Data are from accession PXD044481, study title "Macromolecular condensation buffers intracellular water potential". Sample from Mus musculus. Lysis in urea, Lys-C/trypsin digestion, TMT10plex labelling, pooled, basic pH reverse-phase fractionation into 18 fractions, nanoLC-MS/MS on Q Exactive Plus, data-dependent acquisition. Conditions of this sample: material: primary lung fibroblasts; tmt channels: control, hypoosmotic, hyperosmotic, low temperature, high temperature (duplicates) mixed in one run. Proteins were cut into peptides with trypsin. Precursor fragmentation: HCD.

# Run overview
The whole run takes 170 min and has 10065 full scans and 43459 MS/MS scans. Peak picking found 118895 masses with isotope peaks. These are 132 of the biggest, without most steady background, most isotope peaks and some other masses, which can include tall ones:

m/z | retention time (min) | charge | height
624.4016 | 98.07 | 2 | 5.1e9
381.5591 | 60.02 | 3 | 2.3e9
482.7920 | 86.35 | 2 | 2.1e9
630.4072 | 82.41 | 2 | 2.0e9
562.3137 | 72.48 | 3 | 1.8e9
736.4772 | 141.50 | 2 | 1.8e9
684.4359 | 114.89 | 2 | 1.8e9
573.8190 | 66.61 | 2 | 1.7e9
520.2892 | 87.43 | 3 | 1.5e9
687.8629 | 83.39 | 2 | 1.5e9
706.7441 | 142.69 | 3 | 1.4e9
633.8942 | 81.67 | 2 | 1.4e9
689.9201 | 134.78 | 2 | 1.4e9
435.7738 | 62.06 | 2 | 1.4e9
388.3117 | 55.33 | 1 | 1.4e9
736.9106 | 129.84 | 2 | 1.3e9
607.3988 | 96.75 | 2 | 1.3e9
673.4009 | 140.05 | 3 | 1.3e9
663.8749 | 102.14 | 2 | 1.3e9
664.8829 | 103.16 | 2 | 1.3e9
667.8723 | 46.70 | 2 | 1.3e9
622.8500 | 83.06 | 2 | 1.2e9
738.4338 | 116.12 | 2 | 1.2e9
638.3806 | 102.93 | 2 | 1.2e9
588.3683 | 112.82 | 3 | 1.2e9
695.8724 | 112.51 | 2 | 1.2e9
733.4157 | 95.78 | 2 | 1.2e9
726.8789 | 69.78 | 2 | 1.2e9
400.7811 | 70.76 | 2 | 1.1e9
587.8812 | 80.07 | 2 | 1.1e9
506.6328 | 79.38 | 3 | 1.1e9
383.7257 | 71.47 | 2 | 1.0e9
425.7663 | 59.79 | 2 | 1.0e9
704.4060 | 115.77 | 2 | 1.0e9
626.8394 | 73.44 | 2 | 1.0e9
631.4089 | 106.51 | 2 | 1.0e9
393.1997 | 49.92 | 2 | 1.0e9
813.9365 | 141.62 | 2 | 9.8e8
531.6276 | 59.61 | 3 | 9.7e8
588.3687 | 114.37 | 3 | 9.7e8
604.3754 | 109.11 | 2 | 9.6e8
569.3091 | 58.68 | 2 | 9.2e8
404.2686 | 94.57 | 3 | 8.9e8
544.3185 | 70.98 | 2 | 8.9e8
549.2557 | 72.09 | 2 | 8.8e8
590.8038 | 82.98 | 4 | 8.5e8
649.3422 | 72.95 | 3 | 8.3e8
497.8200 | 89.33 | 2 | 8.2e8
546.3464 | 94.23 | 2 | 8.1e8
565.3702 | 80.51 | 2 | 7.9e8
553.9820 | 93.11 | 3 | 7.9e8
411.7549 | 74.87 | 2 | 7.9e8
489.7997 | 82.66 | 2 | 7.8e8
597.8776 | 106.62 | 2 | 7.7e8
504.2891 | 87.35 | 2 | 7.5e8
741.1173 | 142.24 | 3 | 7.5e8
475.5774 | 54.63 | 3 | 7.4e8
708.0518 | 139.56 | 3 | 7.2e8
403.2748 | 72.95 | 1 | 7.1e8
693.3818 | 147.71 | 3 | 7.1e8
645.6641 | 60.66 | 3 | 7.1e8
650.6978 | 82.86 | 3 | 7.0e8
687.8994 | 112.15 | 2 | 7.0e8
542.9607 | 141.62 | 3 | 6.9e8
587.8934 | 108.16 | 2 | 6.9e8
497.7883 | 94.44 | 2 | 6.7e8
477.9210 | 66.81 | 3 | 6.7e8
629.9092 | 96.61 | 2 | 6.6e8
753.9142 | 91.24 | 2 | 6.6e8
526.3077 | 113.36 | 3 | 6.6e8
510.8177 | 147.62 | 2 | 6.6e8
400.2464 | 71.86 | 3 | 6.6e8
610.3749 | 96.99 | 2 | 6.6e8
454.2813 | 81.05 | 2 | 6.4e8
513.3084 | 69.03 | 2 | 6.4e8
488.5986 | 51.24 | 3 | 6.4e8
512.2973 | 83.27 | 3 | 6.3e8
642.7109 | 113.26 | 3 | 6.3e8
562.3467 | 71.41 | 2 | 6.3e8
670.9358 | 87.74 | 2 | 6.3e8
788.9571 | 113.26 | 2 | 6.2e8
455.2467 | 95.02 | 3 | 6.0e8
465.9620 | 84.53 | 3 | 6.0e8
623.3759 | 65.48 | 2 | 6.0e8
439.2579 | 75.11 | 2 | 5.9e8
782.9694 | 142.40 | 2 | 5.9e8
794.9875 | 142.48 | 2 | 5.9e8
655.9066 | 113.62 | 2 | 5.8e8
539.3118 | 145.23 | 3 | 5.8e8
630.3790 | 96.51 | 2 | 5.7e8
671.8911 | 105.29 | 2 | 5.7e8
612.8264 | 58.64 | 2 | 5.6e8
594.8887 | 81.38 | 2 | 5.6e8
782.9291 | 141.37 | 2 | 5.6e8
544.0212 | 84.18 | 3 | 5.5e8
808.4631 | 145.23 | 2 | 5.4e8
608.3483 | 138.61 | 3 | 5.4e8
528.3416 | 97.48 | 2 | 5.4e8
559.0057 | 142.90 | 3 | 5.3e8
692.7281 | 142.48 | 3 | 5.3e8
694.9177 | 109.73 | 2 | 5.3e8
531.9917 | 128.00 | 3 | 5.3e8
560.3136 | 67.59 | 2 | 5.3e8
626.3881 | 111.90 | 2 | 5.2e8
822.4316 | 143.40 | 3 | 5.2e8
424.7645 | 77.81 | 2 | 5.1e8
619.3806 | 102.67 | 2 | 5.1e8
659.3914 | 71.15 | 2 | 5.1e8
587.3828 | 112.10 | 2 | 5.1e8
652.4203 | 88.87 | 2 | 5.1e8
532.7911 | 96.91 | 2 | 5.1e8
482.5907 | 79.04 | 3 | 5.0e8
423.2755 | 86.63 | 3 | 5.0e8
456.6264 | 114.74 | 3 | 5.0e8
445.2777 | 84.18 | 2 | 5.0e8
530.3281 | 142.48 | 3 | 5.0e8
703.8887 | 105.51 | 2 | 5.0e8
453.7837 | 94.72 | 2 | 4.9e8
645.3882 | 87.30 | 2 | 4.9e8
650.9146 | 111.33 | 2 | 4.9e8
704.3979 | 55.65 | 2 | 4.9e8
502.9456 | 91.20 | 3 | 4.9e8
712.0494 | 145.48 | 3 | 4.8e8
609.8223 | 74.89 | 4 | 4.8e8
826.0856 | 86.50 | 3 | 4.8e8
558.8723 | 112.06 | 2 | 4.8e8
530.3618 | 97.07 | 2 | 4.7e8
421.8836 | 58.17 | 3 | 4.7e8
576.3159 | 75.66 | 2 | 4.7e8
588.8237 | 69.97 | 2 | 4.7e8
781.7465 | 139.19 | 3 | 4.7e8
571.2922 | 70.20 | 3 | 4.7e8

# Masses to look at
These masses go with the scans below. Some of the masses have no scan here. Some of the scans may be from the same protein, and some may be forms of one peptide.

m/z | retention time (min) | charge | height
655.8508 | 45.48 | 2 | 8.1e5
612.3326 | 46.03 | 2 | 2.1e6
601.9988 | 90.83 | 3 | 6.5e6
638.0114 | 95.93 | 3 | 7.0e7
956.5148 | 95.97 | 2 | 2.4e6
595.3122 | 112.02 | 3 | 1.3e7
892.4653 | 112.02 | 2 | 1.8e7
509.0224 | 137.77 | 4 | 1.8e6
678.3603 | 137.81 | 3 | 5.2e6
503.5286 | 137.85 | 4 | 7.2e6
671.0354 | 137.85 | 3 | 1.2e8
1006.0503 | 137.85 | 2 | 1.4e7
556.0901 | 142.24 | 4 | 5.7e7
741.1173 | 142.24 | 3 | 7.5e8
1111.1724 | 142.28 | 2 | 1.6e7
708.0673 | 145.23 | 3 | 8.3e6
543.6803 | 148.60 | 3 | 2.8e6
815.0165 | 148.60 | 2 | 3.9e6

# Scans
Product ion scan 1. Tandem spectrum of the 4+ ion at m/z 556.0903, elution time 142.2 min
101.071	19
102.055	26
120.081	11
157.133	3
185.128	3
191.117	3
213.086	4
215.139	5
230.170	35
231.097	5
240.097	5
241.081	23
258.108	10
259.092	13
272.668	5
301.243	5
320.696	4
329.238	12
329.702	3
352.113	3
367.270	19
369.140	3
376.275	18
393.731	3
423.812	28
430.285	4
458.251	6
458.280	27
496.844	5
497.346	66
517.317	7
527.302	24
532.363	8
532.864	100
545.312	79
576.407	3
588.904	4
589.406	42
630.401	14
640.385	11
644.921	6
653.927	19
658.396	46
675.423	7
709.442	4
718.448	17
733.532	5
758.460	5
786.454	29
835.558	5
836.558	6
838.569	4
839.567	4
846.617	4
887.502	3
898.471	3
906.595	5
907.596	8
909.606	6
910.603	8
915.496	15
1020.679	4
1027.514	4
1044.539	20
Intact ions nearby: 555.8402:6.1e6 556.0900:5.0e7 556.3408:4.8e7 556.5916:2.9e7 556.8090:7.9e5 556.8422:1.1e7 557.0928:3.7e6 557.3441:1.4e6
Possible sequences: {"(+229.16)-VESLQEEIAFLK(+229.16)K(+229.16)": "99%"}
Protein: Vimentin (Vim, P20152)
Fragment matches:
532.86,y5^2
545.31,b3
497.35,y4^2
658.40,b4
589.41,y6^2
230.17,cleaved tag
786.45,b5
423.81,y3^2
458.28,b2
102.06,imm. E
527.30,b3-H2O
241.08,int EE-H2O
1044.54,b7
367.27,y2^2
101.07,imm. Q
653.93,y7^2
376.28,y1
718.45,y8^2
915.50,b6
630.40,a4
259.09,int EE
329.24,b1
120.08,imm. F
640.39,b4-H2O
258.11,int QE
517.32,a3
644.92,y7-H2O^2
301.24,a1
758.46,a5
733.53,y2
240.10,int QE-H2O
231.10,int EE-CO
709.44,y8-H2O^2
430.29,a2
1027.51,b7-NH3
846.62,y3
157.13,int IA-CO
887.50,a6
898.47,b6-NH3
185.13,int IA

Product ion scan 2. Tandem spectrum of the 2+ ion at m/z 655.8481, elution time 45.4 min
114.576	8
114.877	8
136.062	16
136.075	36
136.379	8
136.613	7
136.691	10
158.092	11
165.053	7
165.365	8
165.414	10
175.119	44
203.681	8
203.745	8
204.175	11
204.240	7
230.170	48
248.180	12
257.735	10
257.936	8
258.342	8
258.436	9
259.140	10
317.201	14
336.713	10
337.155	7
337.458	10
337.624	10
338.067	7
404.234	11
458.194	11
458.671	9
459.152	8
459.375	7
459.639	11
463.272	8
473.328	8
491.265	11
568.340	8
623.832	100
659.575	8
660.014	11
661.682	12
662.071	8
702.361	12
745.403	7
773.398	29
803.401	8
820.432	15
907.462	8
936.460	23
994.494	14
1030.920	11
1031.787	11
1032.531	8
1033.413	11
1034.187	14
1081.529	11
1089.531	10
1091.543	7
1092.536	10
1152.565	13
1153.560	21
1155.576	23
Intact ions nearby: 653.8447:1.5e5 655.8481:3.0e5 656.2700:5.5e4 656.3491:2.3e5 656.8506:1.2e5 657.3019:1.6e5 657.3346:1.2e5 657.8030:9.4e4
Possible sequences: {"(+229.16)-SSSPGGAYVTR": "99%"}
Protein: Vimentin (Vim, P20152)
Fragment matches:
230.17,cleaved tag
175.12,y1
136.08,imm. Y
773.40,b7
936.46,b8
820.43,y8
317.20,b1
994.49,y10
702.36,b6
158.09,y1-NH3
491.27,b3
404.23,b2
259.14,y2-NH3
463.27,a3
907.46,y9
803.40,y8-NH3
745.40,a7

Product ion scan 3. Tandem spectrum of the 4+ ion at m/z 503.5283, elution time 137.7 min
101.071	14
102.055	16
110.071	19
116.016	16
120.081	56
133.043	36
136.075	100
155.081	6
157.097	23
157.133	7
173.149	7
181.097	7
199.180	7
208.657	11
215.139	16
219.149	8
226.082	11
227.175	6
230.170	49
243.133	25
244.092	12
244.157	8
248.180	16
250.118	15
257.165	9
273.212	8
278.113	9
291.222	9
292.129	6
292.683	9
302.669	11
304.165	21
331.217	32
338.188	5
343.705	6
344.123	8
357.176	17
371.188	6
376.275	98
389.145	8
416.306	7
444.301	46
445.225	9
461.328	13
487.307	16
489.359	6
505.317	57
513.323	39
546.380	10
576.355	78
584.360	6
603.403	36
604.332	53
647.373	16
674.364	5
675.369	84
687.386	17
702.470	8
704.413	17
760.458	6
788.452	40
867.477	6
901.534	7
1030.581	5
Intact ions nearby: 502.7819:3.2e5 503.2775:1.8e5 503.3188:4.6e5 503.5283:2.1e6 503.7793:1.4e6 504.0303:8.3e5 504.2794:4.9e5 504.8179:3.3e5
Possible sequences: {"(+229.16)-TIC(+57.02)AILENYQAEK(+229.16)": "99%"}
Protein: Serine--tRNA ligase, cytoplasmic (Sars1, P26638)
Fragment matches:
136.08,imm. Y
376.28,y1
675.37,b4
576.36,y3
505.32,y2
604.33,b3
230.17,cleaved tag
444.30,b2
788.45,b5
133.04,imm. C(cam)
331.22,b1
243.13,int LE
704.41,y4
687.39,y4-NH3
357.18,int LEN
647.37,a4
487.31,y2-H2O
102.06,imm. E
215.14,int LE-CO
250.12,int NY-CO
101.07,imm. Q
244.09,int EN
226.08,int EN-H2O
278.11,int NY
244.16,y2-H2O^2
416.31,a2
901.53,b6
199.18,int IL-CO
292.13,int YQ
343.71,y4-H2O^2
760.46,a5
867.48,y5
227.18,int IL
1030.58,b7

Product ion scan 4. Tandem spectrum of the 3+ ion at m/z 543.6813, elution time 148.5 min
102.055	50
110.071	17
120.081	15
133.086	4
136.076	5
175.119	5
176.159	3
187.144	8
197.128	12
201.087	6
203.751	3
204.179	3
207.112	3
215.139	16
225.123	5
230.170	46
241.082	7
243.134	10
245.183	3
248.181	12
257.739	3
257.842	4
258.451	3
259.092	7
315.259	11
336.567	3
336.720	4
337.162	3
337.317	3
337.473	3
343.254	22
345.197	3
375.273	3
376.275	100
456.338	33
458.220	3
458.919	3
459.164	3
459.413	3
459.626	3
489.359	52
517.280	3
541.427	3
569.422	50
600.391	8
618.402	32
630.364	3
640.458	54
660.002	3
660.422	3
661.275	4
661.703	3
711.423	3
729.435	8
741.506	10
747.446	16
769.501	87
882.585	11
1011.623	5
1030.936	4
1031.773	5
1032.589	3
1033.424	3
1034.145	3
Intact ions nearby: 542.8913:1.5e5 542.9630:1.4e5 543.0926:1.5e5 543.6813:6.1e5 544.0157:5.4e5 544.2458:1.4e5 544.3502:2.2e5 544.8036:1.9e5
Possible sequences: {"(+229.16)-ILLAELEQ(+0.98)LK(+229.16)": "99%"}
Protein: Vimentin (Vim, P20152)
Fragment matches:
376.28,y1
769.50,b5
640.46,b4
489.36,y2
102.06,imm. E
569.42,b3
230.17,cleaved tag
456.34,b2
618.40,y3
343.25,b1
747.45,y4
215.14,int EL-CO
315.26,a1
882.59,b6
243.13,int EL
741.51,a5
600.39,y3-H2O
729.44,y4-H2O
241.08,int EQ(+0.98)-H2O
259.09,int EQ(+0.98)
201.09,int AE
225.12,int EL-H2O
1011.62,b7
541.43,a3
245.18,y2^2

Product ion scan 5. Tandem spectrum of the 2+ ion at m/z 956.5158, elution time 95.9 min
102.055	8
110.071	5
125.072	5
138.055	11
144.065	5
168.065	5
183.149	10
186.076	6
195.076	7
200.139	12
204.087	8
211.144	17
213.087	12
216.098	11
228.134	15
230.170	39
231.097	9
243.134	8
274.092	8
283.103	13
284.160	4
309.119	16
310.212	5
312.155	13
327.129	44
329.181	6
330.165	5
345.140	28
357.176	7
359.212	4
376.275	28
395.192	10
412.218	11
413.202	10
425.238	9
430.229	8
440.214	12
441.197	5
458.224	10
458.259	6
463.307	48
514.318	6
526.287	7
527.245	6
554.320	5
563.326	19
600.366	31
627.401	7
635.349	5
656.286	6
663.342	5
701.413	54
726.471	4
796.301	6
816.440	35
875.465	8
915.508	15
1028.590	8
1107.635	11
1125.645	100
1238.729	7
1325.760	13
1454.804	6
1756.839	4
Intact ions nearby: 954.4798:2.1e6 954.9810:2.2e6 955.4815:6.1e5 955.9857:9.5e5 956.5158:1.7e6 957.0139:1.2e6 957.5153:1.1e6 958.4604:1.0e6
Possible sequences: {"ETNLESLPLVDTHSK(+229.16)": "99%"}
Protein: Vimentin (Vim, P20152)
Fragment matches:
1125.65,y8
701.41,y4
463.31,y2
327.13,b3-H2O
230.17,cleaved tag
816.44,y5
600.37,y3
376.28,y1
345.14,b3
563.33,y8^2
211.14,int LP
915.51,y6
228.13,int NL
312.16,int LES-H2O
1325.76,y10
440.21,b4-H2O
200.14,int NL-CO
213.09,b2-H2O
1107.64,y8-H2O
216.10,int TN
458.22,b4
183.15,int LP-CO
425.24,int PLVD
231.10,b2
243.13,int LE
102.06,a1
430.23,a4
1028.59,y7
357.18,int NLE
1238.73,y9
526.29,int PLVDT
329.18,int TNL
1454.80,y11
656.29,b6-H2O
110.07,imm. H
330.17,int LES
310.21,int PLV
663.34,int PLVDTH
554.32,y8-H2O^2
441.20,b4-NH3

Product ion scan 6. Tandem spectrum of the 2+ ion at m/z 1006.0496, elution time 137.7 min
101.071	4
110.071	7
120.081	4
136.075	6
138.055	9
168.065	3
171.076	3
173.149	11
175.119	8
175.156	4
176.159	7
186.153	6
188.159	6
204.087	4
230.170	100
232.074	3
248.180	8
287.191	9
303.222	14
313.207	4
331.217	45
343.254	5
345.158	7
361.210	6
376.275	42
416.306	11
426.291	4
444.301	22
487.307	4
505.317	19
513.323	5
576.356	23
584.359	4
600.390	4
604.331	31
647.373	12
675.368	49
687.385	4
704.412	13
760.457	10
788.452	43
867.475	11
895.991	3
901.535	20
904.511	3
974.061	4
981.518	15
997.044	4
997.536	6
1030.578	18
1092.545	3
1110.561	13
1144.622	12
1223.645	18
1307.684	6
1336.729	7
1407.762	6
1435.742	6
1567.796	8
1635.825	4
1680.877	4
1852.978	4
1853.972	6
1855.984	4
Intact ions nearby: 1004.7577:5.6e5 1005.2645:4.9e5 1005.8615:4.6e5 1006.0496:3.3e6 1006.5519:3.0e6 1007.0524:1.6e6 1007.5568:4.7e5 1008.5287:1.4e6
The same neutral mass as scan 3, in a different charge state and at about the same time. Shared peaks include that scan's b5, b6, b7, y1, y2, y3, y4 and y5.
Possible sequences: {"(+229.16)-TIC(+57.02)AILENYQAEK(+229.16)": "99%"}
Protein: Serine--tRNA ligase, cytoplasmic (Sars1, P26638)
Fragment matches:
230.17,cleaved tag
675.37,b4
331.22,b1
788.45,b5
376.28,y1
604.33,b3
576.36,y3
444.30,b2
901.54,b6
505.32,y2
1030.58,b7
1223.65,y8
981.52,y6
303.22,a1
704.41,y4
1110.56,y7
1144.62,b8
647.37,a4
416.31,a2
867.48,y5
760.46,a5
1567.80,y11
345.16,int IC(+57.02)A
1336.73,y9
997.54,prec-NH3^2
1407.76,y10
1307.68,b9
136.08,imm. Y
1435.74,b10
487.31,y2-H2O
997.04,prec-H2O^2
1680.88,y12
687.39,y4-NH3
101.07,imm. Q
426.29,b2-H2O
1635.83,b12
1092.55,y7-H2O
232.07,int C(+57.02)A

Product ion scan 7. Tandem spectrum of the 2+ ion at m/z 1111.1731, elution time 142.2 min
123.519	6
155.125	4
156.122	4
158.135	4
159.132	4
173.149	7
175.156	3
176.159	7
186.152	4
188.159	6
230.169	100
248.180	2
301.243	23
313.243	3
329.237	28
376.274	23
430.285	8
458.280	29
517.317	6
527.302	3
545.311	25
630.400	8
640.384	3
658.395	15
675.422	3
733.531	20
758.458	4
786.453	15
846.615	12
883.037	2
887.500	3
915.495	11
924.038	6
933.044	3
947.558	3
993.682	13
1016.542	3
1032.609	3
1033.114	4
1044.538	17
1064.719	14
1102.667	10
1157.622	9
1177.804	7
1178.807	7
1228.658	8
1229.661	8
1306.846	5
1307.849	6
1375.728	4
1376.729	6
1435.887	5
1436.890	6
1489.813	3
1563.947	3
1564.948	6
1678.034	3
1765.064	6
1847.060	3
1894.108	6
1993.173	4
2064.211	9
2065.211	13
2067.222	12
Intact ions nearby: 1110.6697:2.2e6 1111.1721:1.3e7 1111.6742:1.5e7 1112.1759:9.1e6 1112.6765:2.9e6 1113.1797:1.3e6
Same neutral mass as scan 1, in a different charge state and at about the same time. Shared peaks include that scan's b3, b4, b5, b6, b7, y1, y2 and y3.
Possible sequences: {"(+229.16)-VESLQEEIAFLK(+229.16)K(+229.16)": "99%"}
Protein: Vimentin (Vim, P20152)
Fragment matches:
230.17,cleaved tag
458.28,b2
329.24,b1
545.31,b3
376.27,y1
301.24,a1
733.53,y2
1044.54,b7
658.40,b4
786.45,b5
1064.72,y5
993.68,y4
846.62,y3
915.50,b6
1102.67,prec-NH3^2
1157.62,b8
630.40,a4
1229.66,b9 M+1
1228.66,b9
430.29,a2
1178.81,y6 M+1
1177.80,y6
1436.89,y8 M+1
1307.85,y7 M+1
1376.73,b10 M+1
517.32,a3
1306.85,y7
1435.89,y8
1375.73,b10
758.46,a5
640.38,b4-H2O
1016.54,a7
527.30,b3-H2O
1563.95,y9
887.50,a6

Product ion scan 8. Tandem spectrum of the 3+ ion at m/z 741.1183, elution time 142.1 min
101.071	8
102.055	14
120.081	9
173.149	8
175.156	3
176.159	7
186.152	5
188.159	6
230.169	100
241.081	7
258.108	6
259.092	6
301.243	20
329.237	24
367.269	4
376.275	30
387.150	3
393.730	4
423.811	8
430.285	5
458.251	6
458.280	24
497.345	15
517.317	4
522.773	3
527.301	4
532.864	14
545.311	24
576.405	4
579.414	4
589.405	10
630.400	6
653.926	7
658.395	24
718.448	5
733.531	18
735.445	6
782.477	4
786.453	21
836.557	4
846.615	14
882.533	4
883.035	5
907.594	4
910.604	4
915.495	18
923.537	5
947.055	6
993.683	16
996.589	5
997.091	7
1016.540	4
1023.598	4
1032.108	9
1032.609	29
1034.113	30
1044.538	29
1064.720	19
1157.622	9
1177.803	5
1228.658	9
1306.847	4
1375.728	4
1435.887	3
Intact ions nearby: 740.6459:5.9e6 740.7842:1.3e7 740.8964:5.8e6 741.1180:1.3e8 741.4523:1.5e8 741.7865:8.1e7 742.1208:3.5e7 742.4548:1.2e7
Same neutral mass as scan 1, in a different charge state and at about the same time. Recurring here: scan 1's y2^2, y3, y3^2, y4^2, y5^2, y6^2, y7^2 and y8^2.
Possible sequences: {"(+229.16)-VESLQEEIAFLK(+229.16)K(+229.16)": "99%"}
Protein: Vimentin (Vim, P20152)
Fragment matches:
230.17,cleaved tag
376.28,y1
1044.54,b7
329.24,b1
658.40,b4
545.31,b3
458.28,b2
786.45,b5
301.24,a1
1064.72,y5
915.50,b6
733.53,y2
993.68,y4
497.35,y4^2
102.06,imm. E
532.86,y5^2
846.62,y3
589.41,y6^2
1228.66,b9
120.08,imm. F
1157.62,b8
101.07,imm. Q
423.81,y3^2
241.08,int EE-H2O
653.93,y7^2
259.09,int EE
630.40,a4
258.11,int QE
735.45,prec-NH3^3
947.06,y12^2
430.29,a2
923.54,b12^2
1177.80,y6
718.45,y8^2
883.04,y11^2 M+1
527.30,b3-H2O
1375.73,b10
367.27,y2^2
782.48,y9^2
1306.85,y7
882.53,y11^2
517.32,a3
1016.54,a7
1435.89,y8
387.15,int QEE

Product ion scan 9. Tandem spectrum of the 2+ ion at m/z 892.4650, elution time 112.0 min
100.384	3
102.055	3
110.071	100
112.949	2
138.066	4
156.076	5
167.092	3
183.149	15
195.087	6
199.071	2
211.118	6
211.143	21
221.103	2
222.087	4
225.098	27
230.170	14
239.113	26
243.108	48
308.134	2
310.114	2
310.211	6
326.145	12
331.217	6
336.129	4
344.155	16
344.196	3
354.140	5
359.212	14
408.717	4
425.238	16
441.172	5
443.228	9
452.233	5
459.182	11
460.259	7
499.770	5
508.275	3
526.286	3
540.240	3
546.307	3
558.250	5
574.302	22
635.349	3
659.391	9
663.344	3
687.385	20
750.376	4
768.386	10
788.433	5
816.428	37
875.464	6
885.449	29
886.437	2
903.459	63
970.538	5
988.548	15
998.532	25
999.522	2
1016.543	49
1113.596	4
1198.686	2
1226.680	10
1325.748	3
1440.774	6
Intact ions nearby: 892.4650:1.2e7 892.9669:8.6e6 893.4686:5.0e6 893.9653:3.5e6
Possible sequences: {"(+229.16)-ETNLESLPLVDTHS": "99%"}
Protein: Vimentin (Vim, P20152)
Fragment matches:
110.07,imm. H
903.46,b6
1016.54,b7
243.11,y2
816.43,b5
885.45,b6-H2O
225.10,y2-H2O
239.11,int TH
998.53,b7-H2O
574.30,b3
211.14,int LP
687.39,b4
425.24,int PLVD
344.16,y3
988.55,a7
183.15,int LP-CO
359.21,b1
230.17,cleaved tag
326.15,y3-H2O
459.18,y4
768.39,y7
1226.68,b9
659.39,a4
460.26,b2
875.46,a6
1440.77,b11
331.22,a1
310.21,int PLV
211.12,int TH-CO
788.43,a5
354.14,int DTH
558.25,y5
441.17,y4-H2O
1113.60,b8
750.38,y7-H2O
336.13,int DTH-H2O
526.29,int PLVDT
546.31,a3
663.34,int PLVDTH
540.24,y5-H2O
102.06,imm. E
1325.75,b10
886.44,b6-NH3
221.10,int TH-H2O
999.52,b7-NH3
1198.69,a9

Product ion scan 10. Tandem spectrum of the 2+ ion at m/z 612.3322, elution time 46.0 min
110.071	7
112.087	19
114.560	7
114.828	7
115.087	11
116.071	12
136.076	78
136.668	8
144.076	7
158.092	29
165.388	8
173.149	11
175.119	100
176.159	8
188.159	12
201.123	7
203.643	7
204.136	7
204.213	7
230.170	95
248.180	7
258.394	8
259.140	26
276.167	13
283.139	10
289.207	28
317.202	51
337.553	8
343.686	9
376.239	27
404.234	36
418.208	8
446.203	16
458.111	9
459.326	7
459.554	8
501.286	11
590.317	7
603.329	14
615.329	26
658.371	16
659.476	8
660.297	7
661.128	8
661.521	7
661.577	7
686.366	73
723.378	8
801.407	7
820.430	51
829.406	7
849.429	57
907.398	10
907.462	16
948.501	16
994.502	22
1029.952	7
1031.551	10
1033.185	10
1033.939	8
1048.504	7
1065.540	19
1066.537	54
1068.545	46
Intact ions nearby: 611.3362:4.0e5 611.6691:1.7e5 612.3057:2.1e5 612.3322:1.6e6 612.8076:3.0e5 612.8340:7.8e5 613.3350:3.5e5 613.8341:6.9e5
Against scan 2, this peptide measures about 87.03 Da lighter. Recurring here: scan 2's b1, b2, y1, y8 and y9. Moved by the same mass: that scan's b6 to 615.33 (b5 here), b7 to 686.37 (b6 here), b8 to 849.43 (b7 here).
Possible sequences: {"(+229.16)-SSPGGAYVTR": "99%"}
Protein: Vimentin (Vim, P20152)
Fragment matches:
175.12,y1
230.17,cleaved tag
136.08,imm. Y
686.37,b6
849.43,b7
820.43,y8
317.20,b1
404.23,b2
158.09,y1-NH3
289.21,a1
376.24,a2
615.33,b5
259.14,y2-NH3
112.09,imm. R-NH3
907.46,y9
948.50,b8
446.20,int PGGAY
658.37,a6
603.33,prec-H2O^2
276.17,y2
501.29,b3
283.14,int PGGA
723.38,y7
201.12,int VT

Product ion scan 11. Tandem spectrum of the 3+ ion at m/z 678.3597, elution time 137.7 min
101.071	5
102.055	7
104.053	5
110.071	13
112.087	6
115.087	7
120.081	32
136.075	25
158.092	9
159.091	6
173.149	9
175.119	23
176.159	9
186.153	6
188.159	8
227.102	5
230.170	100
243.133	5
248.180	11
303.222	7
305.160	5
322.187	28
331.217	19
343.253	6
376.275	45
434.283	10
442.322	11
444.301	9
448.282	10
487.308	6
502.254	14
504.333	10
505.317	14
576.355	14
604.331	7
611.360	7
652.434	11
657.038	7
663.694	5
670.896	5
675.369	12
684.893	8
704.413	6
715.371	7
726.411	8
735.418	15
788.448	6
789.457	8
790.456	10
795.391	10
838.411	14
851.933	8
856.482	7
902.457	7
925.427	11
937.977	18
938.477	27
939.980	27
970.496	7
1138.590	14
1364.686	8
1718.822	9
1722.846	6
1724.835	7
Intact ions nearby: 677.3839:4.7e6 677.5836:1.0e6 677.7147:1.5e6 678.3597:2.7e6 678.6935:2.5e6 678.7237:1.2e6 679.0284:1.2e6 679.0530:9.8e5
Against scan 6, this peptide measures about 21.97 Da heavier. The peaks in common include that scan's b2, b3, b4, b5, y1, y2, y3 and y4.
Possible sequences: {"(+229.16)-TIC(+57.02)AILENYQAEK(+229.16), carrying a sodium ion in place of a proton (+21.982 Da) at an undetermined site": "90%"}
Protein: Serine--tRNA ligase, cytoplasmic (Sars1, P26638)
Fragment matches:
230.17,cleaved tag
376.28,y1
136.08,imm. Y
331.22,b1
576.36,y3
505.32,y2
675.37,b4
795.39,y11^2
444.30,b2
851.93,y12^2
604.33,b3
102.06,imm. E
303.22,a1
715.37,y10^2
788.45,b5
704.41,y4
487.31,y2-H2O
101.07,imm. Q

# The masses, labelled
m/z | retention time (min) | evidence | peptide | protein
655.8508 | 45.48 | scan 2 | (+229.16)-SSSPGGAYVTR | Vim
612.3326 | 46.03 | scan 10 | (+229.16)-SSPGGAYVTR | Vim
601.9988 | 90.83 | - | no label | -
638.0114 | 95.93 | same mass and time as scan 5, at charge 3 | ETNLESLPLVDTHSK(+229.16) | Vim
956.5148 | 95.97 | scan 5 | ETNLESLPLVDTHSK(+229.16) | Vim
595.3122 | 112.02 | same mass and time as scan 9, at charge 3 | (+229.16)-ETNLESLPLVDTHS | Vim
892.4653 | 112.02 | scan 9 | (+229.16)-ETNLESLPLVDTHS | Vim
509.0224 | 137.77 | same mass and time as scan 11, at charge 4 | (+229.16)-TIC(+57.02)AILENYQAEK(+229.16) + a sodium ion in place of a proton (+21.982 Da) (site open) | Sars1
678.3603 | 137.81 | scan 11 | (+229.16)-TIC(+57.02)AILENYQAEK(+229.16) with a sodium ion in place of a proton (+21.982 Da); the site is not settled | Sars1
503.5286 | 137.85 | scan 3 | (+229.16)-TIC(+57.02)AILENYQAEK(+229.16) | Sars1
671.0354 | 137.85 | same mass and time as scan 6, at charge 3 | (+229.16)-TIC(+57.02)AILENYQAEK(+229.16) | Sars1
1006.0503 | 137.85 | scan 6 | (+229.16)-TIC(+57.02)AILENYQAEK(+229.16) | Sars1
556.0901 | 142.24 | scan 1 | (+229.16)-VESLQEEIAFLK(+229.16)K(+229.16) | Vim
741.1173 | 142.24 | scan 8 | (+229.16)-VESLQEEIAFLK(+229.16)K(+229.16) | Vim
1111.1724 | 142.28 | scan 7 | (+229.16)-VESLQEEIAFLK(+229.16)K(+229.16) | Vim
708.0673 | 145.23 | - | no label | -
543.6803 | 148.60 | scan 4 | (+229.16)-ILLAELEQ(+0.98)LK(+229.16) | Vim
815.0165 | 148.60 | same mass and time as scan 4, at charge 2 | (+229.16)-ILLAELEQ(+0.98)LK(+229.16) | Vim

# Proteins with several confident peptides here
- Scans 1, 2, 4, 5, 7, 8, 9 and 10: 6 peptides of Vimentin (Vim, P20152). These scans cover residues 54-64, 130-139, 224-236 and 425-439 of its 466 residues.